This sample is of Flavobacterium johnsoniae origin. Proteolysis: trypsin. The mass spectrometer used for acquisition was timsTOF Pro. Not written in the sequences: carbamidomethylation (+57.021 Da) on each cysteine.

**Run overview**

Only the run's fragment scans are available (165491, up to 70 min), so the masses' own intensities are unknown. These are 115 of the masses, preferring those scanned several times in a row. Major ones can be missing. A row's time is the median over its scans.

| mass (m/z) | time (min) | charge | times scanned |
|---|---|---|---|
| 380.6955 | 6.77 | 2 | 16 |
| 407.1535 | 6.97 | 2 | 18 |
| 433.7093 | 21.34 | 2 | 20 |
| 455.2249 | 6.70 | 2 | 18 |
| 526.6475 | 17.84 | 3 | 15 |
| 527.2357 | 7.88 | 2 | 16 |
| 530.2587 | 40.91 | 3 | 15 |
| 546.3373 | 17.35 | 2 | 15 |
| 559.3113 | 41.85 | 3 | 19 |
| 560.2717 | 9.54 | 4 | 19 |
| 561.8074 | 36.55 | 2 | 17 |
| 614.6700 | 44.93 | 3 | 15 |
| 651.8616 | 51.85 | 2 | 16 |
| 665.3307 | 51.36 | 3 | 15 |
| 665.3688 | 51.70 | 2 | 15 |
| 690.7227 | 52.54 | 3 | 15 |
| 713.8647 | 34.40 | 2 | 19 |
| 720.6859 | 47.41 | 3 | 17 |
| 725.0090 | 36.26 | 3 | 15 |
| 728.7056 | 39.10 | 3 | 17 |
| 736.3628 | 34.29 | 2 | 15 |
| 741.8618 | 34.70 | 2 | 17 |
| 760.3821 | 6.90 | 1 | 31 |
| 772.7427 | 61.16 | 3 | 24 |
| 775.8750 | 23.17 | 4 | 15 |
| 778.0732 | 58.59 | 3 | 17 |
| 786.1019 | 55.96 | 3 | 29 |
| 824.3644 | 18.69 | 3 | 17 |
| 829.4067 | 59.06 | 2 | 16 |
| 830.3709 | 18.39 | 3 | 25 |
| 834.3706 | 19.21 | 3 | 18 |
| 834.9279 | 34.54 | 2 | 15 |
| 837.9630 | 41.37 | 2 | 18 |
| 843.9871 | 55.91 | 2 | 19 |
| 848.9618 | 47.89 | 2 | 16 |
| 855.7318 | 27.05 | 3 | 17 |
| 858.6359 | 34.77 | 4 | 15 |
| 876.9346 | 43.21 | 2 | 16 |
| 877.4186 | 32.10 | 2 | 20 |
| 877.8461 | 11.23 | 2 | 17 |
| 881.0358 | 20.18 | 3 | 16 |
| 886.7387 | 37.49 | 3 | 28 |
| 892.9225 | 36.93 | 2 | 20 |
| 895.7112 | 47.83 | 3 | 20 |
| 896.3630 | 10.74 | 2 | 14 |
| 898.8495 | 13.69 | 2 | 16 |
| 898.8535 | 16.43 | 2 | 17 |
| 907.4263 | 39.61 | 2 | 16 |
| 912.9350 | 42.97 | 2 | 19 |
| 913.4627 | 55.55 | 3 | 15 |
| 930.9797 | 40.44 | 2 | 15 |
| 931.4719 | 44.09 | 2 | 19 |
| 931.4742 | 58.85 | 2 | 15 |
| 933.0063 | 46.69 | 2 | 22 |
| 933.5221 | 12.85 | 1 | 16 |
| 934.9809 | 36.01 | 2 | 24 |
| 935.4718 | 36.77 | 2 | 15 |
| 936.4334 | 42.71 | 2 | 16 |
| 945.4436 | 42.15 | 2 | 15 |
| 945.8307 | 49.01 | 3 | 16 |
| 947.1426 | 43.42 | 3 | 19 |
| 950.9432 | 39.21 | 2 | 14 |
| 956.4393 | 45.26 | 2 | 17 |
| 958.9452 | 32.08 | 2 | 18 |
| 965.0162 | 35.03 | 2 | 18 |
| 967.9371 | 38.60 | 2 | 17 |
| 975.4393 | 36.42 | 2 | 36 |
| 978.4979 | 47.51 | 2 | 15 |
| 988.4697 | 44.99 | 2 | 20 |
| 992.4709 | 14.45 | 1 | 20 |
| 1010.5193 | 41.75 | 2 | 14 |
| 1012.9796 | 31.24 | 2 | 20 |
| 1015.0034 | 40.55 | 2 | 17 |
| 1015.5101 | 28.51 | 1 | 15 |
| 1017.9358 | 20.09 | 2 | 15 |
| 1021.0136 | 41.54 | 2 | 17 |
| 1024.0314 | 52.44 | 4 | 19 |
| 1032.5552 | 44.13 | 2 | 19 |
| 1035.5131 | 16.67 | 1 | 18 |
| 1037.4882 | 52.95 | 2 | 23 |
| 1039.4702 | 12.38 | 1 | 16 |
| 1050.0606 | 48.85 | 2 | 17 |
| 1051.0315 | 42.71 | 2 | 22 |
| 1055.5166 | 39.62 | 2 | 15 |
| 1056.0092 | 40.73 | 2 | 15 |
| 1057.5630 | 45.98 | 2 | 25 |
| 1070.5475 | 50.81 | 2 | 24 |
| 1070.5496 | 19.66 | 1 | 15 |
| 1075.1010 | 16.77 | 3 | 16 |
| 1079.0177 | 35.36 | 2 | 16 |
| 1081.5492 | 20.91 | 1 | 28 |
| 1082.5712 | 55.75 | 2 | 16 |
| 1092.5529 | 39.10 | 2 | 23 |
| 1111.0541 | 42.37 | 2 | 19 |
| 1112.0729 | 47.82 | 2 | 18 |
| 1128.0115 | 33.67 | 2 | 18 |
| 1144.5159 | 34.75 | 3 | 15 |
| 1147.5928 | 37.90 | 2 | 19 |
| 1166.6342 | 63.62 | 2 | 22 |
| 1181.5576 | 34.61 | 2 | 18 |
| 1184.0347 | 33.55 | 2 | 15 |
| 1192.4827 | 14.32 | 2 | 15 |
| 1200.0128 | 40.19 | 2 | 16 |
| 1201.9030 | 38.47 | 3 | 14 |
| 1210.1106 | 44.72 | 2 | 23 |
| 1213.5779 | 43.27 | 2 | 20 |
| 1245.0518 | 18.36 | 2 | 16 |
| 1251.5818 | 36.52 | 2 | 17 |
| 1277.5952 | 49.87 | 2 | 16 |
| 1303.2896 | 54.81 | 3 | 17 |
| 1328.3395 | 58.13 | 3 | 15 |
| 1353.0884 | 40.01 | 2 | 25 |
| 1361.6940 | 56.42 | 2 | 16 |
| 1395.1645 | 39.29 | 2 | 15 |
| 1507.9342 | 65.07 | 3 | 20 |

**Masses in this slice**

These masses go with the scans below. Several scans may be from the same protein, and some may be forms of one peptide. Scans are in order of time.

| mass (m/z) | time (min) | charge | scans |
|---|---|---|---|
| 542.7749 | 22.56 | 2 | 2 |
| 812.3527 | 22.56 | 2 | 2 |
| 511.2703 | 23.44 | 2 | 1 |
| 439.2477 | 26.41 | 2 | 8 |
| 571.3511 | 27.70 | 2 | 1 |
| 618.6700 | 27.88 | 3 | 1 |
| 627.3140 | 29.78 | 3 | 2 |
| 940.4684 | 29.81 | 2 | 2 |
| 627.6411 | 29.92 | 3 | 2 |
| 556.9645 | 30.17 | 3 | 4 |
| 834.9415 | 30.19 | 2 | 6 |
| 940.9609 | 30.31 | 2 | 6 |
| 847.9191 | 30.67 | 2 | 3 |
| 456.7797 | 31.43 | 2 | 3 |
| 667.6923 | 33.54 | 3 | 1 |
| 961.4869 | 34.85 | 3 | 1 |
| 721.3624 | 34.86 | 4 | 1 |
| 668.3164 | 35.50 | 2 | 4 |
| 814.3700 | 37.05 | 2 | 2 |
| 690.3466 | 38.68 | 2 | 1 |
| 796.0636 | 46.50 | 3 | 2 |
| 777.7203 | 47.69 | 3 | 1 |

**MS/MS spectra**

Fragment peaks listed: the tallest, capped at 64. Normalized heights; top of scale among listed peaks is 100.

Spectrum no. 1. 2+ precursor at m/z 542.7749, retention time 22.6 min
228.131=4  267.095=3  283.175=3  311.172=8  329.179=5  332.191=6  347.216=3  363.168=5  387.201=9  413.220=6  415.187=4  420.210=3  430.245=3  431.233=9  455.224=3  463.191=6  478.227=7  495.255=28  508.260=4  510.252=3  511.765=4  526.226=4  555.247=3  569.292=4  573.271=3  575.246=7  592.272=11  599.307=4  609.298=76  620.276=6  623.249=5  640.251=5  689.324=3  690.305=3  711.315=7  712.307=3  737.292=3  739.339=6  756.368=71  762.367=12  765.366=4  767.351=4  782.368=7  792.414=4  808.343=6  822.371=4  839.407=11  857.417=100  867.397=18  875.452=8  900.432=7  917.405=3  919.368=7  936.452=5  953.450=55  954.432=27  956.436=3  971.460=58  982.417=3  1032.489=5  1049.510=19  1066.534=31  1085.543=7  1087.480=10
Suggested sequence: LNTFNYNAK - 99%
From: SusC-like TonB-dependent receptor (Fjoh_1314, A5FKB8)
Matched peaks:
228.131=4(b2)  267.095=3(unassigned)  283.175=3(unassigned)  311.172=8(b3-H2O)  329.179=5(b3)  332.191=6(y3)  347.216=3(unassigned)  363.168=5(internal NTF)  387.201=9(unassigned)  413.220=6(unassigned)  415.187=4(unassigned)  420.210=3(y7-H2O²⁺)  430.245=3(unassigned)  431.233=9(unassigned)  455.224=3(unassigned)  463.191=6(internal NYNA)  478.227=7(y4-NH3)  495.255=28(y4)  508.260=4(unassigned)  510.252=3(unassigned)  511.765=4(unassigned)  526.226=4(internal TFNY)  555.247=3(unassigned)  569.292=4(unassigned)  573.271=3(b5-NH3)  575.246=7(unassigned)  592.272=11(y5-NH3)  599.307=4(unassigned)  609.298=76(y5)  620.276=6(unassigned)  623.249=5(unassigned)  640.251=5(unassigned)  689.324=3(unassigned)  690.305=3(unassigned)  711.315=7(unassigned)  712.307=3(unassigned)  737.292=3(unassigned)  739.339=6(y6-NH3)  756.368=71(y6)  762.367=12(unassigned)  765.366=4(unassigned)  767.351=4(unassigned)  782.368=7(unassigned)  792.414=4(unassigned)  808.343=6(unassigned)  822.371=4(unassigned)  839.407=11(y7-H2O)  857.417=100(y7)  867.397=18(b7)  875.452=8(unassigned)  900.432=7(unassigned)  917.405=3(unassigned)  919.368=7(unassigned)  936.452=5(unassigned)  953.450=55(y8-H2O)  954.432=27(y8-NH3)  956.436=3(unassigned)  971.460=58(y8)  982.417=3(unassigned)  1032.489=5(unassigned)  1049.510=19(unassigned)  1066.534=31(unassigned)  1085.543=7(unassigned)  1087.480=10(unassigned)

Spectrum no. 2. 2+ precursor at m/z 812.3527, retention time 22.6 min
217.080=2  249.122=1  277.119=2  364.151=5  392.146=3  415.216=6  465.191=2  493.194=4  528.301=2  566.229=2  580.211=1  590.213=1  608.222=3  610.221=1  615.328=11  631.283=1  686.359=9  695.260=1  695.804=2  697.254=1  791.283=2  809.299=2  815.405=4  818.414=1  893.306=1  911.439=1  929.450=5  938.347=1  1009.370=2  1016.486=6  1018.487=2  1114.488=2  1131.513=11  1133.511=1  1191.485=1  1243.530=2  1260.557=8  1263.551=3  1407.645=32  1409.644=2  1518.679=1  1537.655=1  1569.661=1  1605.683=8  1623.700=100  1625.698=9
Suggested sequence: SEFEDSNEASLHMK - 99%
From: SusC-like TonB-dependent receptor (Fjoh_1314, A5FKB8)
Matched peaks:
217.080=2(b2)  249.122=1(internal EF-CO)  277.119=2(internal EF)  364.151=5(b3)  392.146=3(internal FED)  415.216=6(y3)  465.191=2(unassigned)  493.194=4(b4)  528.301=2(y4)  566.229=2(unassigned)  580.211=1(unassigned)  590.213=1(b5-H2O)  608.222=3(b5)  610.221=1(unassigned)  615.328=11(y5)  631.283=1(unassigned)  686.359=9(y6)  695.260=1(b6)  695.804=2(y12-NH3²⁺)  697.254=1(unassigned)  791.283=2(b7-H2O)  809.299=2(b7)  815.405=4(y7)  818.414=1(unassigned)  893.306=1(unassigned)  911.439=1(y8-H2O)  929.450=5(y8)  938.347=1(b8)  1009.370=2(b9)  1016.486=6(y9)  1018.487=2(unassigned)  1114.488=2(y10-NH3)  1131.513=11(y10)  1133.511=1(unassigned)  1191.485=1(b11-H2O)  1243.530=2(y11-NH3)  1260.557=8(y11)  1263.551=3(unassigned)  1407.645=32(y12)  1409.644=2(unassigned)  1518.679=1(y13-H2O)  1537.655=1(unassigned)  1569.661=1(unassigned)  1605.683=8(unassigned)  1623.700=100(prec)  1625.698=9(unassigned)

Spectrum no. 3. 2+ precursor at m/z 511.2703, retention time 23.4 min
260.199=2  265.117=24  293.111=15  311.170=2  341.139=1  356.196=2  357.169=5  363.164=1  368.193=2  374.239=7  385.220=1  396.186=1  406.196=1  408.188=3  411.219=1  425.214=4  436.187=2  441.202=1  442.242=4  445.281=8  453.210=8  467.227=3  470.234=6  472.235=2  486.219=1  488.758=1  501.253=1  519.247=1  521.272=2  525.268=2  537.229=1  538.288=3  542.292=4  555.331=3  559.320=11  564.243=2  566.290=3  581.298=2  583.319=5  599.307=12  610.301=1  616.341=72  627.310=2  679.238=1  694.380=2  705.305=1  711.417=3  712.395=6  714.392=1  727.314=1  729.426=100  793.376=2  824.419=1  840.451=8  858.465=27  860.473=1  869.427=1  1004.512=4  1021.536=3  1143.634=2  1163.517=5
Suggested sequence: YEIGNANLK - 99%
From: SusC-like TonB-dependent receptor (Fjoh_1314, A5FKB8)
Matched peaks:
260.199=2(y2)  265.117=24(a2)  293.111=15(b2)  311.170=2(unassigned)  341.139=1(unassigned)  356.196=2(unassigned)  357.169=5(unassigned)  363.164=1(unassigned)  368.193=2(unassigned)  374.239=7(y3)  385.220=1(unassigned)  396.186=1(unassigned)  406.196=1(b3)  408.188=3(unassigned)  411.219=1(unassigned)  425.214=4(unassigned)  436.187=2(unassigned)  441.202=1(unassigned)  442.242=4(unassigned)  445.281=8(y4)  453.210=8(unassigned)  467.227=3(unassigned)  470.234=6(unassigned)  472.235=2(unassigned)  486.219=1(unassigned)  488.758=1(unassigned)  501.253=1(unassigned)  519.247=1(unassigned)  521.272=2(unassigned)  525.268=2(unassigned)  537.229=1(unassigned)  538.288=3(unassigned)  542.292=4(y5-NH3)  555.331=3(unassigned)  559.320=11(y5)  564.243=2(unassigned)  566.290=3(unassigned)  581.298=2(unassigned)  583.319=5(unassigned)  599.307=12(y6-NH3)  610.301=1(unassigned)  616.341=72(y6)  627.310=2(unassigned)  679.238=1(unassigned)  694.380=2(unassigned)  705.305=1(unassigned)  711.417=3(unassigned)  712.395=6(y7-NH3)  714.392=1(unassigned)  727.314=1(unassigned)  729.426=100(y7)  793.376=2(unassigned)  824.419=1(unassigned)  840.451=8(y8-H2O)  858.465=27(y8)  860.473=1(unassigned)  869.427=1(unassigned)  1004.512=4(unassigned)  1021.536=3(prec)  1143.634=2(unassigned)  1163.517=5(unassigned)

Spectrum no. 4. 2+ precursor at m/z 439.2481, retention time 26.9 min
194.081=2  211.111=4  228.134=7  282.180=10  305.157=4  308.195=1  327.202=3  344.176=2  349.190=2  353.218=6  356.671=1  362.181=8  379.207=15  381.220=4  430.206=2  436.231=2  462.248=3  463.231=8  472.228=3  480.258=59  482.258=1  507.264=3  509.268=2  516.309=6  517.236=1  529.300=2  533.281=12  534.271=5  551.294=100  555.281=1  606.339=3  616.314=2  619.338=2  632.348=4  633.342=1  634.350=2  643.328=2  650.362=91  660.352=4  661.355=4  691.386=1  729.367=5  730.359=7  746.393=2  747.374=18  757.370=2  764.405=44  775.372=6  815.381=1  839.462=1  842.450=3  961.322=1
Suggested sequence: LNVATGFR - 99%
From: SusC-like TonB-dependent receptor (Fjoh_1314, A5FKB8)
Matched peaks:
194.081=2(unassigned)  211.111=4(unassigned)  228.134=7(b2)  282.180=10(unassigned)  305.157=4(y2-NH3)  308.195=1(unassigned)  327.202=3(b3)  344.176=2(unassigned)  349.190=2(unassigned)  353.218=6(unassigned)  356.671=1(unassigned)  362.181=8(y3-NH3)  379.207=15(y3)  381.220=4(unassigned)  430.206=2(unassigned)  436.231=2(unassigned)  462.248=3(y4-H2O)  463.231=8(y4-NH3)  472.228=3(unassigned)  480.258=59(y4)  482.258=1(b5-NH3)  507.264=3(unassigned)  509.268=2(unassigned)  516.309=6(unassigned)  517.236=1(unassigned)  529.300=2(unassigned)  533.281=12(y5-H2O)  534.271=5(y5-NH3)  551.294=100(y5)  555.281=1(unassigned)  606.339=3(unassigned)  616.314=2(unassigned)  619.338=2(unassigned)  632.348=4(y6-H2O)  633.342=1(y6-NH3)  634.350=2(unassigned)  643.328=2(unassigned)  650.362=91(y6)  660.352=4(unassigned)  661.355=4(unassigned)  691.386=1(unassigned)  729.367=5(unassigned)  730.359=7(unassigned)  746.393=2(y7-H2O)  747.374=18(y7-NH3)  757.370=2(unassigned)  764.405=44(y7)  775.372=6(unassigned)  815.381=1(unassigned)  839.462=1(unassigned)  842.450=3(unassigned)  961.322=1(unassigned)

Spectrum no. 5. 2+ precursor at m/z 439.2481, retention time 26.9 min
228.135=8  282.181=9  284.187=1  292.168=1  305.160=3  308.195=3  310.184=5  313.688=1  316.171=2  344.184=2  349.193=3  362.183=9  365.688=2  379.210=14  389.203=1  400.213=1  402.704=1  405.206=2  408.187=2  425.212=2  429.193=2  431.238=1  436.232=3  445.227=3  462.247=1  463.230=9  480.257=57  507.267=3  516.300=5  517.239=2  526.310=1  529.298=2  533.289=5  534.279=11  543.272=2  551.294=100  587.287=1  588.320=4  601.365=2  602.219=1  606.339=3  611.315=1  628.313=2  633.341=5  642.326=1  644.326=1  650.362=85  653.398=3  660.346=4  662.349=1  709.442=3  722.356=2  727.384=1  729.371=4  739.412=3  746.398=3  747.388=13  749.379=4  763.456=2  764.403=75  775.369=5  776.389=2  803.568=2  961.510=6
Same precursor as scan 4 and at about the same time. Recurring here: that scan's b2, y3, y4, y5, y6 and y7.
Suggested sequence: LNVATGFR - 99%
From: SusC-like TonB-dependent receptor (Fjoh_1314, A5FKB8)
Matched peaks:
228.135=8(b2)  282.181=9(unassigned)  284.187=1(unassigned)  292.168=1(unassigned)  305.160=3(y2-NH3)  308.195=3(unassigned)  310.184=5(unassigned)  313.688=1(unassigned)  316.171=2(unassigned)  344.184=2(unassigned)  349.193=3(unassigned)  362.183=9(y3-NH3)  365.688=2(unassigned)  379.210=14(y3)  389.203=1(unassigned)  400.213=1(unassigned)  402.704=1(unassigned)  405.206=2(unassigned)  408.187=2(unassigned)  425.212=2(unassigned)  429.193=2(unassigned)  431.238=1(unassigned)  436.232=3(unassigned)  445.227=3(unassigned)  462.247=1(y4-H2O)  463.230=9(y4-NH3)  480.257=57(y4)  507.267=3(unassigned)  516.300=5(unassigned)  517.239=2(unassigned)  526.310=1(unassigned)  529.298=2(unassigned)  533.289=5(y5-H2O)  534.279=11(unassigned)  543.272=2(unassigned)  551.294=100(y5)  587.287=1(unassigned)  588.320=4(unassigned)  601.365=2(unassigned)  602.219=1(unassigned)  606.339=3(unassigned)  611.315=1(unassigned)  628.313=2(unassigned)  633.341=5(y6-NH3)  642.326=1(unassigned)  644.326=1(unassigned)  650.362=85(y6)  653.398=3(unassigned)  660.346=4(unassigned)  662.349=1(unassigned)  709.442=3(unassigned)  722.356=2(unassigned)  727.384=1(unassigned)  729.371=4(unassigned)  739.412=3(unassigned)  746.398=3(y7-H2O)  747.388=13(unassigned)  749.379=4(unassigned)  763.456=2(unassigned)  764.403=75(y7)  775.369=5(unassigned)  776.389=2(unassigned)  803.568=2(unassigned)  961.510=6(unassigned)

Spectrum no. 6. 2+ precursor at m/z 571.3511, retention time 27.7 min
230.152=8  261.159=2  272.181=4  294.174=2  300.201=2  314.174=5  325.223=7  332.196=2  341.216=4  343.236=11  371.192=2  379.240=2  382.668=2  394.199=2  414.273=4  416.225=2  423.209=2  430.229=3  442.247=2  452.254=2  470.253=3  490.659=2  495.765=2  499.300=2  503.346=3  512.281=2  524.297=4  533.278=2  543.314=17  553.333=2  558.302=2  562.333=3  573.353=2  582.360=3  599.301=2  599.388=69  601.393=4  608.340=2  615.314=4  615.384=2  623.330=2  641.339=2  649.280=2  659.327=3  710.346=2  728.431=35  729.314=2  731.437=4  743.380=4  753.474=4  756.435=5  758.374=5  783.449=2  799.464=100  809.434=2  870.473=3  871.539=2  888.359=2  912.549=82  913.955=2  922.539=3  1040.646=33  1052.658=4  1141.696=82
Suggested sequence: TKLAEPLTLR - 99%
From: SusC-like TonB-dependent receptor (Fjoh_1314, A5FKB8)
Matched peaks:
230.152=8(b2)  261.159=2(unassigned)  272.181=4(unassigned)  294.174=2(unassigned)  300.201=2(y5²⁺)  314.174=5(internal LAE)  325.223=7(b3-H2O)  332.196=2(unassigned)  341.216=4(unassigned)  343.236=11(b3)  371.192=2(unassigned)  379.240=2(unassigned)  382.668=2(unassigned)  394.199=2(unassigned)  414.273=4(b4)  416.225=2(unassigned)  423.209=2(unassigned)  430.229=3(unassigned)  442.247=2(unassigned)  452.254=2(unassigned)  470.253=3(unassigned)  490.659=2(unassigned)  495.765=2(unassigned)  499.300=2(unassigned)  503.346=3(unassigned)  512.281=2(unassigned)  524.297=4(unassigned)  533.278=2(unassigned)  543.314=17(b5)  553.333=2(unassigned)  558.302=2(unassigned)  562.333=3(unassigned)  573.353=2(unassigned)  582.360=3(y5-NH3)  599.301=2(unassigned)  599.388=69(y5)  601.393=4(unassigned)  608.340=2(unassigned)  615.314=4(unassigned)  615.384=2(unassigned)  623.330=2(b6-NH3)  641.339=2(unassigned)  649.280=2(unassigned)  659.327=3(unassigned)  710.346=2(unassigned)  728.431=35(y6)  729.314=2(unassigned)  731.437=4(unassigned)  743.380=4(unassigned)  753.474=4(unassigned)  756.435=5(unassigned)  758.374=5(unassigned)  783.449=2(unassigned)  799.464=100(y7)  809.434=2(unassigned)  870.473=3(unassigned)  871.539=2(unassigned)  888.359=2(unassigned)  912.549=82(y8)  913.955=2(unassigned)  922.539=3(unassigned)  1040.646=33(y9)  1052.658=4(unassigned)  1141.696=82(prec)

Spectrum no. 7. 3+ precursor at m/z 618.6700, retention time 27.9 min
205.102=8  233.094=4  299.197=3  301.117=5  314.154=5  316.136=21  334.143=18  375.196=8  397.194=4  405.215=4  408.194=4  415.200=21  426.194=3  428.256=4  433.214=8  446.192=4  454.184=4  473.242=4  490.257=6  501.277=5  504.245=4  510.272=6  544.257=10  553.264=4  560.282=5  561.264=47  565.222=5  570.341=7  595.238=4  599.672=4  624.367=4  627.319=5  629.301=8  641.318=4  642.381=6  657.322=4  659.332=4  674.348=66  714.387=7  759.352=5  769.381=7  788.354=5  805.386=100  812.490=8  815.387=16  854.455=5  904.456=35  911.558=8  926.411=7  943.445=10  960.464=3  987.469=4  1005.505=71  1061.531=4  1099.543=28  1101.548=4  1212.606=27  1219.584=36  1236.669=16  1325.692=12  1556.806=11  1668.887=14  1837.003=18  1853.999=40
Suggested sequence: GKIETILGVQGMHQTNK - 70% / GKIETIIGVQGMHQTNK - 30%
I/L variants: identical fragment masses.
From: SusC-like TonB-dependent receptor (Fjoh_1314, A5FKB8)
Matched peaks (best match):
205.102=8(unassigned)  233.094=4(unassigned)  299.197=3(unassigned)  301.117=5(unassigned)  314.154=5(unassigned)  316.136=21(unassigned)  334.143=18(unassigned)  375.196=8(unassigned)  397.194=4(unassigned)  405.215=4(unassigned)  408.194=4(y7²⁺)  415.200=21(unassigned)  426.194=3(unassigned)  428.256=4(b4)  433.214=8(unassigned)  446.192=4(unassigned)  454.184=4(unassigned)  473.242=4(y4-NH3)  490.257=6(y4)  501.277=5(unassigned)  504.245=4(unassigned)  510.272=6(unassigned)  544.257=10(unassigned)  553.264=4(unassigned)  560.282=5(unassigned)  561.264=47(unassigned)  565.222=5(unassigned)  570.341=7(unassigned)  595.238=4(unassigned)  599.672=4(unassigned)  624.367=4(b6-H2O)  627.319=5(y5)  629.301=8(unassigned)  641.318=4(unassigned)  642.381=6(b6)  657.322=4(unassigned)  659.332=4(unassigned)  674.348=66(b13-NH3²⁺)  714.387=7(unassigned)  759.352=5(unassigned)  769.381=7(y14-H2O²⁺)  788.354=5(unassigned)  805.386=100(unassigned)  812.490=8(b8)  815.387=16(y7)  854.455=5(b16²⁺)  904.456=35(unassigned)  911.558=8(b9)  926.411=7(y8-NH3)  943.445=10(y8)  960.464=3(unassigned)  987.469=4(unassigned)  1005.505=71(unassigned)  1061.531=4(unassigned)  1099.543=28(y10)  1101.548=4(unassigned)  1212.606=27(y11)  1219.584=36(unassigned)  1236.669=16(unassigned)  1325.692=12(y12)  1556.806=11(unassigned)  1668.887=14(y15)  1837.003=18(unassigned)  1853.999=40(prec)

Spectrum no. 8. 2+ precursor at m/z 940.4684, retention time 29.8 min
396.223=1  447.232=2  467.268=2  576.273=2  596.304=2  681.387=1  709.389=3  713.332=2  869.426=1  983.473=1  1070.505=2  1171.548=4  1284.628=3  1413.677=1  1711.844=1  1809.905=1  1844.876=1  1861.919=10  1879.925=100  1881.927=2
Suggested sequence: APNLAELTSNGVHEGTNR - 99%
From: SusC-like TonB-dependent receptor (Fjoh_1314, A5FKB8)
Matched peaks:
396.223=1(b4)  447.232=2(y4)  467.268=2(b5)  576.273=2(y5)  596.304=2(b6)  681.387=1(unassigned)  709.389=3(b7)  713.332=2(y6)  869.426=1(y8)  983.473=1(y9)  1070.505=2(y10)  1171.548=4(y11)  1284.628=3(y12)  1413.677=1(y13)  1711.844=1(y16)  1809.905=1(unassigned)  1844.876=1(unassigned)  1861.919=10(unassigned)  1879.925=100(prec)  1881.927=2(unassigned)

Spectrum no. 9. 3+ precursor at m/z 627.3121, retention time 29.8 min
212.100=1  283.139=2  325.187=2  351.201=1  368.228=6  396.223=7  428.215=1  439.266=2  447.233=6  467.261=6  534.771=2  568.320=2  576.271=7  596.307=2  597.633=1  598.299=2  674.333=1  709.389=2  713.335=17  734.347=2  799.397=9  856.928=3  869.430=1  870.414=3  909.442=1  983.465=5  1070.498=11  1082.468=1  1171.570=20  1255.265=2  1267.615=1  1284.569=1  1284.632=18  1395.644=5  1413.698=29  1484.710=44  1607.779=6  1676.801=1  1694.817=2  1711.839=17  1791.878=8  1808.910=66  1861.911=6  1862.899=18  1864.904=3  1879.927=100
Same neutral mass as scan 8, in a different charge state and at about the same time. The peaks in common include that scan's y5, y6, y8, y9, y10, y12, y13 and y16.
Suggested sequence: APNLAELTSNGVHEGTNR - 99%
From: SusC-like TonB-dependent receptor (Fjoh_1314, A5FKB8)
Matched peaks:
212.100=1(unassigned)  283.139=2(b3)  325.187=2(internal PNL)  351.201=1(unassigned)  368.228=6(a4)  396.223=7(b4)  428.215=1(internal NLAE)  439.266=2(a5)  447.233=6(y4)  467.261=6(b5)  534.771=2(unassigned)  568.320=2(unassigned)  576.271=7(y5)  596.307=2(b6)  597.633=1(unassigned)  598.299=2(unassigned)  674.333=1(unassigned)  709.389=2(b7)  713.335=17(y6)  734.347=2(y14-NH3²⁺)  799.397=9(y15²⁺)  856.928=3(unassigned)  869.430=1(y8)  870.414=3(unassigned)  909.442=1(unassigned)  983.465=5(y9)  1070.498=11(y10)  1082.468=1(unassigned)  1171.570=20(unassigned)  1255.265=2(unassigned)  1267.615=1(y12-NH3)  1284.569=1(unassigned)  1284.632=18(y12)  1395.644=5(y13-H2O)  1413.698=29(y13)  1484.710=44(y14)  1607.779=6(unassigned)  1676.801=1(unassigned)  1694.817=2(y16-NH3)  1711.839=17(y16)  1791.878=8(y17-NH3)  1808.910=66(y17)  1861.911=6(unassigned)  1862.899=18(unassigned)  1864.904=3(unassigned)  1879.927=100(prec)

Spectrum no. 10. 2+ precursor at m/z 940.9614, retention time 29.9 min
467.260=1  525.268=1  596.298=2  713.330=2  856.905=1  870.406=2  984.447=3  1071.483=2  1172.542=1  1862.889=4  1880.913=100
Suggested sequence: APNLAELTSN[Deamidated]GVHEGTNR - 30% / APNLAELTSNGVHEGTN[Deamidated]R - 10%
The peaks do not settle the modification site.
From: SusC-like TonB-dependent receptor (Fjoh_1314, A5FKB8), if the peptide is right
Matched peaks (best match):
467.260=1(b5)  525.268=1(unassigned)  596.298=2(b6)  713.330=2(y6)  856.905=1(y16²⁺)  870.406=2(unassigned)  984.447=3(y9)  1071.483=2(y10)  1172.542=1(y11)  1862.889=4(unassigned)  1880.913=100(prec)

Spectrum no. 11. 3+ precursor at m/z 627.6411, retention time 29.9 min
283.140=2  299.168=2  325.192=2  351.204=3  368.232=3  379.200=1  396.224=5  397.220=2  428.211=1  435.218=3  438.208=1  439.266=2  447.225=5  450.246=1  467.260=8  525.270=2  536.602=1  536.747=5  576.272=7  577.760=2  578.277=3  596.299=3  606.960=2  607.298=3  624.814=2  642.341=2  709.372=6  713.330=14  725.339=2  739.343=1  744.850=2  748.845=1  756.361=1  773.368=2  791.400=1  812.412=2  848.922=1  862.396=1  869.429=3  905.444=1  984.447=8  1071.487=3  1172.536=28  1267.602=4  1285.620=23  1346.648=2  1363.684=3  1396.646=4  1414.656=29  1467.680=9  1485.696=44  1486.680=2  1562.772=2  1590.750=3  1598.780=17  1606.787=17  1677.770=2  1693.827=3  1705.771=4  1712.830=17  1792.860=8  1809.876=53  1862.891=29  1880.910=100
Against scan 8, the neutral mass is about 0.98 Da heavier. Shared peaks include that scan's b4, b5, b6, y4, y5, y6 and y8. Moved by the same mass: scan 8's y9 to 984.447, y10 to 1071.487, y11 to 1172.536, y12 to 1285.620, y13 to 1414.656.
Suggested sequence: APNLAELTSN[Deamidated]GVHEGTNR - 99%
From: SusC-like TonB-dependent receptor (Fjoh_1314, A5FKB8)
Matched peaks:
283.140=2(b3)  299.168=2(unassigned)  325.192=2(unassigned)  351.204=3(unassigned)  368.232=3(a4)  379.200=1(b4-NH3)  396.224=5(b4)  397.220=2(unassigned)  428.211=1(unassigned)  435.218=3(y8²⁺)  438.208=1(unassigned)  439.266=2(a5)  447.225=5(y4)  450.246=1(unassigned)  467.260=8(b5)  525.270=2(internal PNLAE)  536.602=1(unassigned)  536.747=5(unassigned)  576.272=7(y5)  577.760=2(y11-H2O²⁺)  578.277=3(unassigned)  596.299=3(b6)  606.960=2(unassigned)  607.298=3(unassigned)  624.814=2(unassigned)  642.341=2(unassigned)  709.372=6(unassigned)  713.330=14(y6)  725.339=2(unassigned)  739.343=1(unassigned)  744.850=2(unassigned)  748.845=1(unassigned)  756.361=1(unassigned)  773.368=2(unassigned)  791.400=1(unassigned)  812.412=2(y7)  848.922=1(unassigned)  862.396=1(unassigned)  869.429=3(y8)  905.444=1(y17²⁺)  984.447=8(y9)  1071.487=3(y10)  1172.536=28(y11)  1267.602=4(y12-H2O)  1285.620=23(y12)  1346.648=2(unassigned)  1363.684=3(unassigned)  1396.646=4(y13-H2O)  1414.656=29(y13)  1467.680=9(y14-H2O)  1485.696=44(y14)  1486.680=2(unassigned)  1562.772=2(unassigned)  1590.750=3(unassigned)  1598.780=17(y15)  1606.787=17(unassigned)  1677.770=2(unassigned)  1693.827=3(unassigned)  1705.771=4(unassigned)  1712.830=17(y16)  1792.860=8(y17-NH3)  1809.876=53(y17)  1862.891=29(unassigned)  1880.910=100(prec)

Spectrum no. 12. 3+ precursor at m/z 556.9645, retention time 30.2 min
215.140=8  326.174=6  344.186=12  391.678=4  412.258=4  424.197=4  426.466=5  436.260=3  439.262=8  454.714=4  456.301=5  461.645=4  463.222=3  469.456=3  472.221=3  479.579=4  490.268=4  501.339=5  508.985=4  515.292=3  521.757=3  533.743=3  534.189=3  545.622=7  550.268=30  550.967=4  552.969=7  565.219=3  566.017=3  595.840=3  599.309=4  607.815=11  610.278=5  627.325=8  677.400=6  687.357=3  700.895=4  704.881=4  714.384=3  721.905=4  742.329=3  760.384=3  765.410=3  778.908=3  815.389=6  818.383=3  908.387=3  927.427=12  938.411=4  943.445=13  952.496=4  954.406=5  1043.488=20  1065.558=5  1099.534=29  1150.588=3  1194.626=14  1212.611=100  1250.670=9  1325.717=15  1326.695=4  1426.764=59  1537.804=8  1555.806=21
Suggested sequence: IETIIGVQGMHQTNK - 50% / IETILGVQGMHQTNK - 50%
I/L variants: identical fragment masses.
From: SusC-like TonB-dependent receptor (Fjoh_1314, A5FKB8)
Matched peaks (best match):
215.140=8(a2)  326.174=6(b3-H2O)  344.186=12(b3)  391.678=4(unassigned)  412.258=4(unassigned)  424.197=4(unassigned)  426.466=5(unassigned)  436.260=3(unassigned)  439.262=8(b4-H2O)  454.714=4(unassigned)  456.301=5(unassigned)  461.645=4(unassigned)  463.222=3(y8-H2O²⁺)  469.456=3(unassigned)  472.221=3(y8²⁺)  479.579=4(unassigned)  490.268=4(y4)  501.339=5(unassigned)  508.985=4(unassigned)  515.292=3(unassigned)  521.757=3(y9²⁺)  533.743=3(unassigned)  534.189=3(unassigned)  545.622=7(unassigned)  550.268=30(y10²⁺)  550.967=4(prec-H2O³⁺)  552.969=7(unassigned)  565.219=3(unassigned)  566.017=3(unassigned)  595.840=3(unassigned)  599.309=4(unassigned)  607.815=11(unassigned)  610.278=5(unassigned)  627.325=8(y5)  677.400=6(unassigned)  687.357=3(unassigned)  700.895=4(unassigned)  704.881=4(y13-H2O²⁺)  714.384=3(unassigned)  721.905=4(unassigned)  742.329=3(unassigned)  760.384=3(unassigned)  765.410=3(unassigned)  778.908=3(unassigned)  815.389=6(y7)  818.383=3(unassigned)  908.387=3(unassigned)  927.427=12(unassigned)  938.411=4(unassigned)  943.445=13(y8)  952.496=4(unassigned)  954.406=5(unassigned)  1043.488=20(unassigned)  1065.558=5(unassigned)  1099.534=29(y10)  1150.588=3(unassigned)  1194.626=14(y11-H2O)  1212.611=100(y11)  1250.670=9(unassigned)  1325.717=15(y12)  1326.695=4(unassigned)  1426.764=59(y13)  1537.804=8(y14-H2O)  1555.806=21(y14)

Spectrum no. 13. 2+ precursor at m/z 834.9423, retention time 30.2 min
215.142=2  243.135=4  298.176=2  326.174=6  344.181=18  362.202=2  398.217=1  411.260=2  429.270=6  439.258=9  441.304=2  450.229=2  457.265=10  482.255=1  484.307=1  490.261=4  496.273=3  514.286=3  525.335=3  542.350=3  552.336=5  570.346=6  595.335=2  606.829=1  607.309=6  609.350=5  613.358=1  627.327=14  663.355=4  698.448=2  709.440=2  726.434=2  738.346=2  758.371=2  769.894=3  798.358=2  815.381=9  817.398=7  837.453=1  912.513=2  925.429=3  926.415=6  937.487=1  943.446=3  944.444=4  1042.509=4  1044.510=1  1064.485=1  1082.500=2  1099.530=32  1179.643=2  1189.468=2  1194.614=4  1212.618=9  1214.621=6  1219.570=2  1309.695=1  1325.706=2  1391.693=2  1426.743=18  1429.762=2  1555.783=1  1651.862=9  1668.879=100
Suggested sequence: IETIIGVQGMHQTNK - 50% / IETILGVQGMHQTNK - 50%
I/L variants: identical fragment masses.
From: SusC-like TonB-dependent receptor (Fjoh_1314, A5FKB8)
Matched peaks (best match):
215.142=2(a2)  243.135=4(b2)  298.176=2(unassigned)  326.174=6(b3-H2O)  344.181=18(b3)  362.202=2(y3)  398.217=1(unassigned)  411.260=2(unassigned)  429.270=6(a4)  439.258=9(b4-H2O)  441.304=2(unassigned)  450.229=2(unassigned)  457.265=10(b4)  482.255=1(unassigned)  484.307=1(unassigned)  490.261=4(y4)  496.273=3(unassigned)  514.286=3(unassigned)  525.335=3(unassigned)  542.350=3(a5)  552.336=5(b5-H2O)  570.346=6(b5)  595.335=2(unassigned)  606.829=1(unassigned)  607.309=6(unassigned)  609.350=5(b6-H2O)  613.358=1(unassigned)  627.327=14(y5)  663.355=4(y12²⁺)  698.448=2(a7)  709.440=2(unassigned)  726.434=2(b7)  738.346=2(unassigned)  758.371=2(y6)  769.894=3(y14-NH3²⁺)  798.358=2(y7-NH3)  815.381=9(y7)  817.398=7(unassigned)  837.453=1(unassigned)  912.513=2(unassigned)  925.429=3(y8-H2O)  926.415=6(y8-NH3)  937.487=1(unassigned)  943.446=3(y8)  944.444=4(unassigned)  1042.509=4(y9)  1044.510=1(unassigned)  1064.485=1(unassigned)  1082.500=2(y10-NH3)  1099.530=32(y10)  1179.643=2(unassigned)  1189.468=2(unassigned)  1194.614=4(y11-H2O)  1212.618=9(y11)  1214.621=6(unassigned)  1219.570=2(unassigned)  1309.695=1(unassigned)  1325.706=2(y12)  1391.693=2(b13-NH3)  1426.743=18(y13)  1429.762=2(unassigned)  1555.783=1(y14)  1651.862=9(unassigned)  1668.879=100(prec)

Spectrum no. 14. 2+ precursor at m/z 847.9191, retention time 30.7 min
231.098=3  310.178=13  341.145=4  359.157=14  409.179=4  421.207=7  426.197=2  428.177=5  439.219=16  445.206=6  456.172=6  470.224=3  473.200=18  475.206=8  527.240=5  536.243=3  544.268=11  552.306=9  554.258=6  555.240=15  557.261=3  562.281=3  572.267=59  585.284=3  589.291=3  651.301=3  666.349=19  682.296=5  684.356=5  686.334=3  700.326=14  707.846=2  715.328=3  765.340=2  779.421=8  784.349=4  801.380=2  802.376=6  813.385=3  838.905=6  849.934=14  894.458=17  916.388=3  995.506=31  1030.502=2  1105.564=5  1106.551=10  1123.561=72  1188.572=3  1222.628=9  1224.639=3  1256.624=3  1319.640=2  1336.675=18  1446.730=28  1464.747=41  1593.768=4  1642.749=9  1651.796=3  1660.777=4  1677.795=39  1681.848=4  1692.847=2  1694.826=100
Suggested sequence: TEQNVQTDLNLEYK - 99%
From: SusC-like TonB-dependent receptor (Fjoh_1314, A5FKB8)
Matched peaks:
231.098=3(b2)  310.178=13(y2)  341.145=4(b3-H2O)  359.157=14(b3)  409.179=4(unassigned)  421.207=7(y3-H2O)  426.197=2(unassigned)  428.177=5(unassigned)  439.219=16(y3)  445.206=6(a4)  456.172=6(b4-NH3)  470.224=3(unassigned)  473.200=18(b4)  475.206=8(unassigned)  527.240=5(unassigned)  536.243=3(unassigned)  544.268=11(unassigned)  552.306=9(y4)  554.258=6(b5-H2O)  555.240=15(b5-NH3)  557.261=3(unassigned)  562.281=3(y9²⁺)  572.267=59(b5)  585.284=3(unassigned)  589.291=3(unassigned)  651.301=3(unassigned)  666.349=19(y5)  682.296=5(unassigned)  684.356=5(unassigned)  686.334=3(unassigned)  700.326=14(b6)  707.846=2(unassigned)  715.328=3(unassigned)  765.340=2(unassigned)  779.421=8(y6)  784.349=4(b7-NH3)  801.380=2(b7)  802.376=6(unassigned)  813.385=3(unassigned)  838.905=6(prec-H2O²⁺)  849.934=14(unassigned)  894.458=17(y7)  916.388=3(b8)  995.506=31(y8)  1030.502=2(unassigned)  1105.564=5(y9-H2O)  1106.551=10(y9-NH3)  1123.561=72(y9)  1188.572=3(unassigned)  1222.628=9(y10)  1224.639=3(unassigned)  1256.624=3(b11)  1319.640=2(y11-NH3)  1336.675=18(y11)  1446.730=28(y12-H2O)  1464.747=41(y12)  1593.768=4(y13)  1642.749=9(unassigned)  1651.796=3(unassigned)  1660.777=4(unassigned)  1677.795=39(unassigned)  1681.848=4(unassigned)  1692.847=2(unassigned)  1694.826=100(prec)

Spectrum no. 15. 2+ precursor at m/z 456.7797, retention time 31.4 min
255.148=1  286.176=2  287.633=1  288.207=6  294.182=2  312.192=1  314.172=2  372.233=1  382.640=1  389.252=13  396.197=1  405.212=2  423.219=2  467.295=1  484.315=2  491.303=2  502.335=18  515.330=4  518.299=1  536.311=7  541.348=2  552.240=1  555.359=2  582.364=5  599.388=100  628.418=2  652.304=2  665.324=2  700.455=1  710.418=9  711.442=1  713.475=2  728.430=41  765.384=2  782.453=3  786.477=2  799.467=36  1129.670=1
Compared with scan 6, this peptide measures about 229.14 Da lighter. Recurring here: that scan's y5, y6 and y7. Moved by the same mass: scan 6's b5 to 314.172 (b3 here).
Suggested sequence: LAEPLTLR - 99%
From: SusC-like TonB-dependent receptor (Fjoh_1314, A5FKB8)
Matched peaks:
255.148=1(unassigned)  286.176=2(a3)  287.633=1(unassigned)  288.207=6(y2)  294.182=2(internal PLT-H2O)  312.192=1(internal PLT)  314.172=2(b3)  372.233=1(unassigned)  382.640=1(unassigned)  389.252=13(y3)  396.197=1(unassigned)  405.212=2(unassigned)  423.219=2(unassigned)  467.295=1(unassigned)  484.315=2(unassigned)  491.303=2(unassigned)  502.335=18(y4)  515.330=4(unassigned)  518.299=1(unassigned)  536.311=7(unassigned)  541.348=2(unassigned)  552.240=1(unassigned)  555.359=2(unassigned)  582.364=5(y5-NH3)  599.388=100(y5)  628.418=2(unassigned)  652.304=2(unassigned)  665.324=2(unassigned)  700.455=1(unassigned)  710.418=9(y6-H2O)  711.442=1(unassigned)  713.475=2(unassigned)  728.430=41(y6)  765.384=2(unassigned)  782.453=3(unassigned)  786.477=2(unassigned)  799.467=36(y7)  1129.670=1(unassigned)

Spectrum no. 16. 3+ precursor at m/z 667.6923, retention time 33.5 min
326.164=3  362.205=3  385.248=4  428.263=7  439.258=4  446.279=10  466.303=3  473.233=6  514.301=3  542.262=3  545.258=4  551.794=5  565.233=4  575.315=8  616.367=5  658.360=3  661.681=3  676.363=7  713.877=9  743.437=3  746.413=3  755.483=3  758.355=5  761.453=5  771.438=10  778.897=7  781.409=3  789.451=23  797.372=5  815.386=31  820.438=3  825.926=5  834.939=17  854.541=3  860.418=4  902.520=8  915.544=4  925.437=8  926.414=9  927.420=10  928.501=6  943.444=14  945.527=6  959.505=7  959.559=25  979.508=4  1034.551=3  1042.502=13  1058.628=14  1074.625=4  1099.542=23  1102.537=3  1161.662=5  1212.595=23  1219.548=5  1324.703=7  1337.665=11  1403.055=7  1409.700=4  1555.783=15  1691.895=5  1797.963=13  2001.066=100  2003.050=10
Suggested sequence: FGKIETIIGVQGMHQTNK - 50% / FGKIETILGVQGMHQTNK - 50%
I/L variants: identical fragment masses.
From: SusC-like TonB-dependent receptor (Fjoh_1314, A5FKB8)
Matched peaks (best match):
326.164=3(unassigned)  362.205=3(y3)  385.248=4(unassigned)  428.263=7(b4-H2O)  439.258=4(unassigned)  446.279=10(b4)  466.303=3(unassigned)  473.233=6(y4-NH3)  514.301=3(unassigned)  542.262=3(unassigned)  545.258=4(unassigned)  551.794=5(unassigned)  565.233=4(unassigned)  575.315=8(b5)  616.367=5(unassigned)  658.360=3(b6-H2O)  661.681=3(prec-H2O³⁺)  676.363=7(b6)  713.877=9(y13²⁺)  743.437=3(unassigned)  746.413=3(unassigned)  755.483=3(unassigned)  758.355=5(y6)  761.453=5(a7)  771.438=10(b7-H2O)  778.897=7(unassigned)  781.409=3(unassigned)  789.451=23(b7)  797.372=5(y7-H2O)  815.386=31(y7)  820.438=3(b15²⁺)  825.926=5(y15-H2O²⁺)  834.939=17(y15²⁺)  854.541=3(unassigned)  860.418=4(unassigned)  902.520=8(b8)  915.544=4(unassigned)  925.437=8(y8-H2O)  926.414=9(y8-NH3)  927.420=10(y8-NH3 M+1)  928.501=6(unassigned)  943.444=14(y8)  945.527=6(unassigned)  959.505=7(unassigned)  959.559=25(b9)  979.508=4(unassigned)  1034.551=3(unassigned)  1042.502=13(y9)  1058.628=14(b10)  1074.625=4(unassigned)  1099.542=23(y10)  1102.537=3(unassigned)  1161.662=5(unassigned)  1212.595=23(y11)  1219.548=5(unassigned)  1324.703=7(unassigned)  1337.665=11(unassigned)  1403.055=7(unassigned)  1409.700=4(y13-NH3)  1555.783=15(y14)  1691.895=5(unassigned)  1797.963=13(unassigned)  2001.066=100(prec)  2003.050=10(unassigned)

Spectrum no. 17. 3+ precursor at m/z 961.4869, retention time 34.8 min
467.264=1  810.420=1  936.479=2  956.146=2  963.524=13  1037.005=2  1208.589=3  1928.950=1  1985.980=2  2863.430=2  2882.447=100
Suggested sequence: APNLAELTSNGVHEGTNRYEIGNANLK - 60%
From: SusC-like TonB-dependent receptor (Fjoh_1314, A5FKB8), if the peptide is right
Matched peaks:
467.264=1(b5)  810.420=1(b8)  936.479=2(y17²⁺)  956.146=2(unassigned)  963.524=13(unassigned)  1037.005=2(y19²⁺)  1208.589=3(y22²⁺)  1928.950=1(unassigned)  1985.980=2(y18)  2863.430=2(unassigned)  2882.447=100(prec)

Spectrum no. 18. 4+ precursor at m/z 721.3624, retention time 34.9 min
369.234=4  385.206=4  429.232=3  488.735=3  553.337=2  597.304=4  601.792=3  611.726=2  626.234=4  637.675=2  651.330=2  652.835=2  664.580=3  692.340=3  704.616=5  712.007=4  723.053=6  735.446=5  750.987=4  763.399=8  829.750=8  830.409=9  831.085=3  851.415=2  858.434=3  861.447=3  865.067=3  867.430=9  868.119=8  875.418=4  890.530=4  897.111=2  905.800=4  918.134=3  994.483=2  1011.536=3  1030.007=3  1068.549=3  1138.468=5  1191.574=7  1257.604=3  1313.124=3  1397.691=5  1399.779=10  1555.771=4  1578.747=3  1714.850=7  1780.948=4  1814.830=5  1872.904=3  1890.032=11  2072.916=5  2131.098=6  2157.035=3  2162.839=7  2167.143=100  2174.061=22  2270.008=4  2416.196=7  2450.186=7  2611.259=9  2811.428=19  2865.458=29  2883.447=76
Compared with scan 11, the neutral mass is about 1001.52 Da heavier. Moved by the same mass: scan 11's y11 to 2174.061 (y20 here), y13 to 2416.196 (y22 here), y17 to 2811.428 (y26 here).
Suggested sequence: APNLAELTSNGVHEGTNRYEIGNANLK - 90%
From: SusC-like TonB-dependent receptor (Fjoh_1314, A5FKB8)
Matched peaks:
369.234=4(unassigned)  385.206=4(unassigned)  429.232=3(unassigned)  488.735=3(unassigned)  553.337=2(unassigned)  597.304=4(unassigned)  601.792=3(unassigned)  611.726=2(unassigned)  626.234=4(unassigned)  637.675=2(unassigned)  651.330=2(unassigned)  652.835=2(b13²⁺)  664.580=3(unassigned)  692.340=3(unassigned)  704.616=5(unassigned)  712.007=4(unassigned)  723.053=6(unassigned)  735.446=5(unassigned)  750.987=4(unassigned)  763.399=8(unassigned)  829.750=8(y23³⁺)  830.409=9(unassigned)  831.085=3(unassigned)  851.415=2(unassigned)  858.434=3(y15²⁺)  861.447=3(unassigned)  865.067=3(unassigned)  867.430=9(y24³⁺)  868.119=8(unassigned)  875.418=4(unassigned)  890.530=4(unassigned)  897.111=2(unassigned)  905.800=4(unassigned)  918.134=3(unassigned)  994.483=2(b10-NH3)  1011.536=3(unassigned)  1030.007=3(unassigned)  1068.549=3(b11)  1138.468=5(unassigned)  1191.574=7(unassigned)  1257.604=3(unassigned)  1313.124=3(unassigned)  1397.691=5(y26-NH3²⁺)  1399.779=10(unassigned)  1555.771=4(unassigned)  1578.747=3(unassigned)  1714.850=7(unassigned)  1780.948=4(unassigned)  1814.830=5(unassigned)  1872.904=3(unassigned)  1890.032=11(unassigned)  2072.916=5(unassigned)  2131.098=6(unassigned)  2157.035=3(y20-NH3)  2162.839=7(unassigned)  2167.143=100(unassigned)  2174.061=22(y20)  2270.008=4(unassigned)  2416.196=7(y22)  2450.186=7(unassigned)  2611.259=9(unassigned)  2811.428=19(y26)  2865.458=29(unassigned)  2883.447=76(unassigned)

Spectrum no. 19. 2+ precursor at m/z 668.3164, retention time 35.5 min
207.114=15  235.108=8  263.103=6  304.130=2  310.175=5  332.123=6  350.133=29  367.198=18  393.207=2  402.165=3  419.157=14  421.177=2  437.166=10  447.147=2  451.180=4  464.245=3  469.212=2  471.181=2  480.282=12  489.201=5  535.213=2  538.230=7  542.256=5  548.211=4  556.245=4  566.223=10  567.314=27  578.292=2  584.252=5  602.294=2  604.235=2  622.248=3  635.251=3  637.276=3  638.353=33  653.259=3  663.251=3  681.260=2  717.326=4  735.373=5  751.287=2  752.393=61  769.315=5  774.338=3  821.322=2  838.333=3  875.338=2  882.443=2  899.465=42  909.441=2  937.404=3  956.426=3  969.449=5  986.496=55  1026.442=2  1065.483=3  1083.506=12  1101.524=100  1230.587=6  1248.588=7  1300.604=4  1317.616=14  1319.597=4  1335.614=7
Suggested sequence: SFDSFNASLGYK - 99%
From: SusC-like TonB-dependent receptor (Fjoh_1314, A5FKB8)
Matched peaks:
207.114=15(a2)  235.108=8(b2)  263.103=6(internal FD)  304.130=2(unassigned)  310.175=5(y2)  332.123=6(b3-H2O)  350.133=29(b3)  367.198=18(y3)  393.207=2(unassigned)  402.165=3(unassigned)  419.157=14(b4-H2O)  421.177=2(unassigned)  437.166=10(b4)  447.147=2(unassigned)  451.180=4(unassigned)  464.245=3(unassigned)  469.212=2(unassigned)  471.181=2(unassigned)  480.282=12(y4)  489.201=5(unassigned)  535.213=2(unassigned)  538.230=7(unassigned)  542.256=5(y10-H2O²⁺)  548.211=4(unassigned)  556.245=4(unassigned)  566.223=10(b5-H2O)  567.314=27(y5)  578.292=2(unassigned)  584.252=5(unassigned)  602.294=2(unassigned)  604.235=2(unassigned)  622.248=3(unassigned)  635.251=3(unassigned)  637.276=3(unassigned)  638.353=33(y6)  653.259=3(unassigned)  663.251=3(unassigned)  681.260=2(b6-NH3)  717.326=4(unassigned)  735.373=5(y7-NH3)  751.287=2(unassigned)  752.393=61(y7)  769.315=5(b7)  774.338=3(unassigned)  821.322=2(unassigned)  838.333=3(b8-H2O)  875.338=2(unassigned)  882.443=2(y8-NH3)  899.465=42(y8)  909.441=2(unassigned)  937.404=3(unassigned)  956.426=3(unassigned)  969.449=5(unassigned)  986.496=55(y9)  1026.442=2(b10)  1065.483=3(unassigned)  1083.506=12(y10-H2O)  1101.524=100(y10)  1230.587=6(y11-H2O)  1248.588=7(y11)  1300.604=4(unassigned)  1317.616=14(unassigned)  1319.597=4(unassigned)  1335.614=7(prec)

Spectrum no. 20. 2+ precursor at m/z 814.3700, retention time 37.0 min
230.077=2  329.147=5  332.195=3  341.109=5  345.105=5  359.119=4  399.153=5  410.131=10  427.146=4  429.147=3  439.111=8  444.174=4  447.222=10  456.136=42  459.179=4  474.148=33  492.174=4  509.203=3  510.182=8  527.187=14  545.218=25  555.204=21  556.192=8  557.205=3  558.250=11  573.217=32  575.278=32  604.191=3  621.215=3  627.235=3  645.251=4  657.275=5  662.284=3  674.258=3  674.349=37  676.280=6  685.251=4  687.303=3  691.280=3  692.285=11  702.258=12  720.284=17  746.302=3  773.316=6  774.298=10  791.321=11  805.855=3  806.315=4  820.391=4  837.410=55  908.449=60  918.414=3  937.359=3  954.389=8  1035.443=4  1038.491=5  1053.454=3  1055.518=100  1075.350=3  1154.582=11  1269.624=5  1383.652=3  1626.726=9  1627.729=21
Suggested sequence: EDNDVFAYVQDNAK - 99%
From: SusC-like TonB-dependent receptor (Fjoh_1314, A5FKB8)
Matched peaks:
230.077=2(internal DN)  329.147=5(internal NDV)  332.195=3(y3)  341.109=5(b3-H2O)  345.105=5(internal DND)  359.119=4(b3)  399.153=5(unassigned)  410.131=10(unassigned)  427.146=4(unassigned)  429.147=3(unassigned)  439.111=8(unassigned)  444.174=4(internal DNDV)  447.222=10(y4)  456.136=42(b4-H2O)  459.179=4(unassigned)  474.148=33(b4)  492.174=4(unassigned)  509.203=3(unassigned)  510.182=8(unassigned)  527.187=14(unassigned)  545.218=25(a5)  555.204=21(b5-H2O)  556.192=8(b5-NH3)  557.205=3(unassigned)  558.250=11(y5-NH3)  573.217=32(b5)  575.278=32(y5)  604.191=3(unassigned)  621.215=3(unassigned)  627.235=3(unassigned)  645.251=4(unassigned)  657.275=5(unassigned)  662.284=3(unassigned)  674.258=3(unassigned)  674.349=37(y6)  676.280=6(unassigned)  685.251=4(unassigned)  687.303=3(unassigned)  691.280=3(unassigned)  692.285=11(a6)  702.258=12(unassigned)  720.284=17(b6)  746.302=3(unassigned)  773.316=6(b7-H2O)  774.298=10(b7-NH3)  791.321=11(b7)  805.855=3(prec-NH3²⁺)  806.315=4(unassigned)  820.391=4(y7-NH3)  837.410=55(y7)  908.449=60(y8)  918.414=3(unassigned)  937.359=3(b8-NH3)  954.389=8(b8)  1035.443=4(b9-H2O)  1038.491=5(y9-NH3)  1053.454=3(b9)  1055.518=100(y9)  1075.350=3(unassigned)  1154.582=11(y10)  1269.624=5(y11)  1383.652=3(y12)  1626.726=9(unassigned)  1627.729=21(prec)

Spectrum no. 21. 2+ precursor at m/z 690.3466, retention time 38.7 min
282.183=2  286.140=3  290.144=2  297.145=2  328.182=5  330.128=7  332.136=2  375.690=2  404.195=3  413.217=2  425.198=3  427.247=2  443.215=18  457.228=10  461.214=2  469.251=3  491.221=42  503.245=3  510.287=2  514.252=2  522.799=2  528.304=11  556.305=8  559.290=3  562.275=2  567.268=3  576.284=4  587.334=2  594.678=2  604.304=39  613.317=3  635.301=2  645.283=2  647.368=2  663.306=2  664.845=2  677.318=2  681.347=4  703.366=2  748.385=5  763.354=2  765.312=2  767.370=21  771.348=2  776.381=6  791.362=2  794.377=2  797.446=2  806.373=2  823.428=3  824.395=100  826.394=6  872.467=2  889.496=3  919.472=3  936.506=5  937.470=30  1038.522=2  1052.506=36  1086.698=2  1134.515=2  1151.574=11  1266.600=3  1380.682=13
Suggested sequence: LDVDLGYISNDR - 99%
From: SusC-like TonB-dependent receptor (Fjoh_1314, A5FKB8)
Matched peaks:
282.183=2(unassigned)  286.140=3(internal DLG)  290.144=2(y2)  297.145=2(unassigned)  328.182=5(b3)  330.128=7(internal DVD)  332.136=2(unassigned)  375.690=2(unassigned)  404.195=3(y3)  413.217=2(unassigned)  425.198=3(b4-H2O)  427.247=2(unassigned)  443.215=18(b4)  457.228=10(unassigned)  461.214=2(unassigned)  469.251=3(unassigned)  491.221=42(y4)  503.245=3(unassigned)  510.287=2(unassigned)  514.252=2(unassigned)  522.799=2(unassigned)  528.304=11(a5)  556.305=8(b5)  559.290=3(unassigned)  562.275=2(unassigned)  567.268=3(unassigned)  576.284=4(y10²⁺)  587.334=2(unassigned)  594.678=2(unassigned)  604.304=39(y5)  613.317=3(b6)  635.301=2(unassigned)  645.283=2(unassigned)  647.368=2(unassigned)  663.306=2(unassigned)  664.845=2(unassigned)  677.318=2(unassigned)  681.347=4(prec-H2O²⁺)  703.366=2(unassigned)  748.385=5(a7)  763.354=2(unassigned)  765.312=2(unassigned)  767.370=21(y6)  771.348=2(unassigned)  776.381=6(b7)  791.362=2(unassigned)  794.377=2(unassigned)  797.446=2(unassigned)  806.373=2(y7-H2O)  823.428=3(unassigned)  824.395=100(y7)  826.394=6(unassigned)  872.467=2(unassigned)  889.496=3(unassigned)  919.472=3(y8-H2O)  936.506=5(unassigned)  937.470=30(y8)  1038.522=2(unassigned)  1052.506=36(y9)  1086.698=2(unassigned)  1134.515=2(unassigned)  1151.574=11(y10)  1266.600=3(y11)  1380.682=13(unassigned)

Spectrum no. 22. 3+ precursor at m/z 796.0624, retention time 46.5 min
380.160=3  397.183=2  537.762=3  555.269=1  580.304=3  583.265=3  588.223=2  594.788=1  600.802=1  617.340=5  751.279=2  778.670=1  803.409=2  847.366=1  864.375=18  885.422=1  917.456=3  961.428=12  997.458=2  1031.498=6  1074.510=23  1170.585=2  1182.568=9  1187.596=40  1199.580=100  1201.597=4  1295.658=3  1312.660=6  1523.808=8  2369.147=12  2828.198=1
Suggested sequence: KDNDDYLPLIPANNWNNTIR - 50% / KDNDDYLPLIPANNWNNTLR - 50%
I/L variants: identical fragment masses.
From: SusC-like TonB-dependent receptor (Fjoh_1314, A5FKB8)
Matched peaks (best match):
380.160=3(unassigned)  397.183=2(internal PANN)  537.762=3(b9²⁺)  555.269=1(unassigned)  580.304=3(unassigned)  583.265=3(unassigned)  588.223=2(b5)  594.788=1(unassigned)  600.802=1(unassigned)  617.340=5(y5)  751.279=2(b6)  778.670=1(unassigned)  803.409=2(y6)  847.366=1(unassigned)  864.375=18(b7)  885.422=1(b15²⁺)  917.456=3(y7)  961.428=12(b8)  997.458=2(unassigned)  1031.498=6(y8)  1074.510=23(b9)  1170.585=2(b10-NH3)  1182.568=9(y10-NH3)  1187.596=40(b10)  1199.580=100(y10)  1201.597=4(unassigned)  1295.658=3(y11-NH3)  1312.660=6(y11)  1523.808=8(unassigned)  2369.147=12(unassigned)  2828.198=1(unassigned)

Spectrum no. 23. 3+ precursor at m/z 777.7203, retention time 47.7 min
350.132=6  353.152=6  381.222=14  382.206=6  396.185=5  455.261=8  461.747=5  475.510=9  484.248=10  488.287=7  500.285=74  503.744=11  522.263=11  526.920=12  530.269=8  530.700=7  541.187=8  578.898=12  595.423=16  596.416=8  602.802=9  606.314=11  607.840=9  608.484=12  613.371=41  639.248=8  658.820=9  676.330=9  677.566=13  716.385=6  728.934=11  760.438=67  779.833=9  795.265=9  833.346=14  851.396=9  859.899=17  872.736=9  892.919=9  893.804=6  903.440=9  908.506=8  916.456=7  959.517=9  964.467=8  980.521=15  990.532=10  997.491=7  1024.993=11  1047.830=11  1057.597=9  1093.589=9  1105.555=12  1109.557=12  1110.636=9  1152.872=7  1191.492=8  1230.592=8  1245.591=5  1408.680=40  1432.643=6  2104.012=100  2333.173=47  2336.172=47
Suggested sequence: NITSIAHGIEGEEGYFLPLDR - 90%
From: SusC-like TonB-dependent receptor (Fjoh_1314, A5FKB8)
Matched peaks:
350.132=6(unassigned)  353.152=6(unassigned)  381.222=14(unassigned)  382.206=6(unassigned)  396.185=5(unassigned)  455.261=8(unassigned)  461.747=5(unassigned)  475.510=9(unassigned)  484.248=10(unassigned)  488.287=7(unassigned)  500.285=74(y4)  503.744=11(unassigned)  522.263=11(unassigned)  526.920=12(unassigned)  530.269=8(unassigned)  530.700=7(unassigned)  541.187=8(unassigned)  578.898=12(unassigned)  595.423=16(unassigned)  596.416=8(unassigned)  602.802=9(b12-H2O²⁺)  606.314=11(unassigned)  607.840=9(unassigned)  608.484=12(unassigned)  613.371=41(y5)  639.248=8(unassigned)  658.820=9(unassigned)  676.330=9(b13²⁺)  677.566=13(unassigned)  716.385=6(unassigned)  728.934=11(unassigned)  760.438=67(y6)  779.833=9(unassigned)  795.265=9(unassigned)  833.346=14(unassigned)  851.396=9(b16-NH3²⁺)  859.899=17(b16²⁺)  872.736=9(unassigned)  892.919=9(y16-H2O²⁺)  893.804=6(unassigned)  903.440=9(unassigned)  908.506=8(unassigned)  916.456=7(b17²⁺)  959.517=9(unassigned)  964.467=8(unassigned)  980.521=15(y8)  990.532=10(unassigned)  997.491=7(unassigned)  1024.993=11(unassigned)  1047.830=11(unassigned)  1057.597=9(unassigned)  1093.589=9(unassigned)  1105.555=12(unassigned)  1109.557=12(y9)  1110.636=9(unassigned)  1152.872=7(unassigned)  1191.492=8(unassigned)  1230.592=8(unassigned)  1245.591=5(unassigned)  1408.680=40(b14)  1432.643=6(unassigned)  2104.012=100(y19)  2333.173=47(unassigned)  2336.172=47(unassigned)

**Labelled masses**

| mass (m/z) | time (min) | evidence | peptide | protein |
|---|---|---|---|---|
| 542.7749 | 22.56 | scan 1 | LNTFNYNAK | SusC-like TonB-dependent receptor (A5FKB8) |
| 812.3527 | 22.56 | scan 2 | SEFEDSNEASLHMK | SusC-like TonB-dependent receptor (A5FKB8) |
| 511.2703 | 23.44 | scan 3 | YEIGNANLK | SusC-like TonB-dependent receptor (A5FKB8) |
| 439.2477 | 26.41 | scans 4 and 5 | LNVATGFR | SusC-like TonB-dependent receptor (A5FKB8) |
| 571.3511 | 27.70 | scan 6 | TKLAEPLTLR | SusC-like TonB-dependent receptor (A5FKB8) |
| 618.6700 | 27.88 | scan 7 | GKIETILGVQGMHQTNK (I or L uncertain) | SusC-like TonB-dependent receptor (A5FKB8) |
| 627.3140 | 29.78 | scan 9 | APNLAELTSNGVHEGTNR | SusC-like TonB-dependent receptor (A5FKB8) |
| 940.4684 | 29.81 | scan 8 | APNLAELTSNGVHEGTNR | SusC-like TonB-dependent receptor (A5FKB8) |
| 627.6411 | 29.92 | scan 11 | APNLAELTSN[Deamidated]GVHEGTNR | SusC-like TonB-dependent receptor (A5FKB8) |
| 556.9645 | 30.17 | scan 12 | IETIIGVQGMHQTNK (I or L uncertain) | SusC-like TonB-dependent receptor (A5FKB8) |
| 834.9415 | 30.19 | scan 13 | IETIIGVQGMHQTNK (I or L uncertain) | SusC-like TonB-dependent receptor (A5FKB8) |
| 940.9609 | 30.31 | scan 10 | APNLAELTSN[Deamidated]GVHEGTNR (only a guess) | SusC-like TonB-dependent receptor (A5FKB8), if the peptide is right |
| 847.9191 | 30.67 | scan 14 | TEQNVQTDLNLEYK | SusC-like TonB-dependent receptor (A5FKB8) |
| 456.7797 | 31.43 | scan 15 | LAEPLTLR | SusC-like TonB-dependent receptor (A5FKB8) |
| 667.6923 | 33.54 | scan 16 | FGKIETIIGVQGMHQTNK (I or L uncertain) | SusC-like TonB-dependent receptor (A5FKB8) |
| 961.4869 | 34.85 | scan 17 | APNLAELTSNGVHEGTNRYEIGNANLK (uncertain) | SusC-like TonB-dependent receptor (A5FKB8), if the peptide is right |
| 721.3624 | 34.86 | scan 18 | APNLAELTSNGVHEGTNRYEIGNANLK | SusC-like TonB-dependent receptor (A5FKB8) |
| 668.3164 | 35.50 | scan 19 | SFDSFNASLGYK | SusC-like TonB-dependent receptor (A5FKB8) |
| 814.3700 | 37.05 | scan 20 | EDNDVFAYVQDNAK | SusC-like TonB-dependent receptor (A5FKB8) |
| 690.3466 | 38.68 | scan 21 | LDVDLGYISNDR | SusC-like TonB-dependent receptor (A5FKB8) |
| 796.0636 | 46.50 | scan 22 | KDNDDYLPLIPANNWNNTIR (I or L uncertain) | SusC-like TonB-dependent receptor (A5FKB8) |
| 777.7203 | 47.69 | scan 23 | NITSIAHGIEGEEGYFLPLDR | SusC-like TonB-dependent receptor (A5FKB8) |

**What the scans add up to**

- Scans 1, 2, 3, 4, 5, 6, 7, 8, 9, 11, 12, 13, 14, 15, 16, 18, 19, 20, 21, 22 and 23: 17 peptides of SusC-like TonB-dependent receptor (Fjoh_1314, A5FKB8). These scans cover residues 358-392, 398-415, 456-547, 576-589 and 620-639 of its 735 residues. Scans 10 and 17 may belong here too.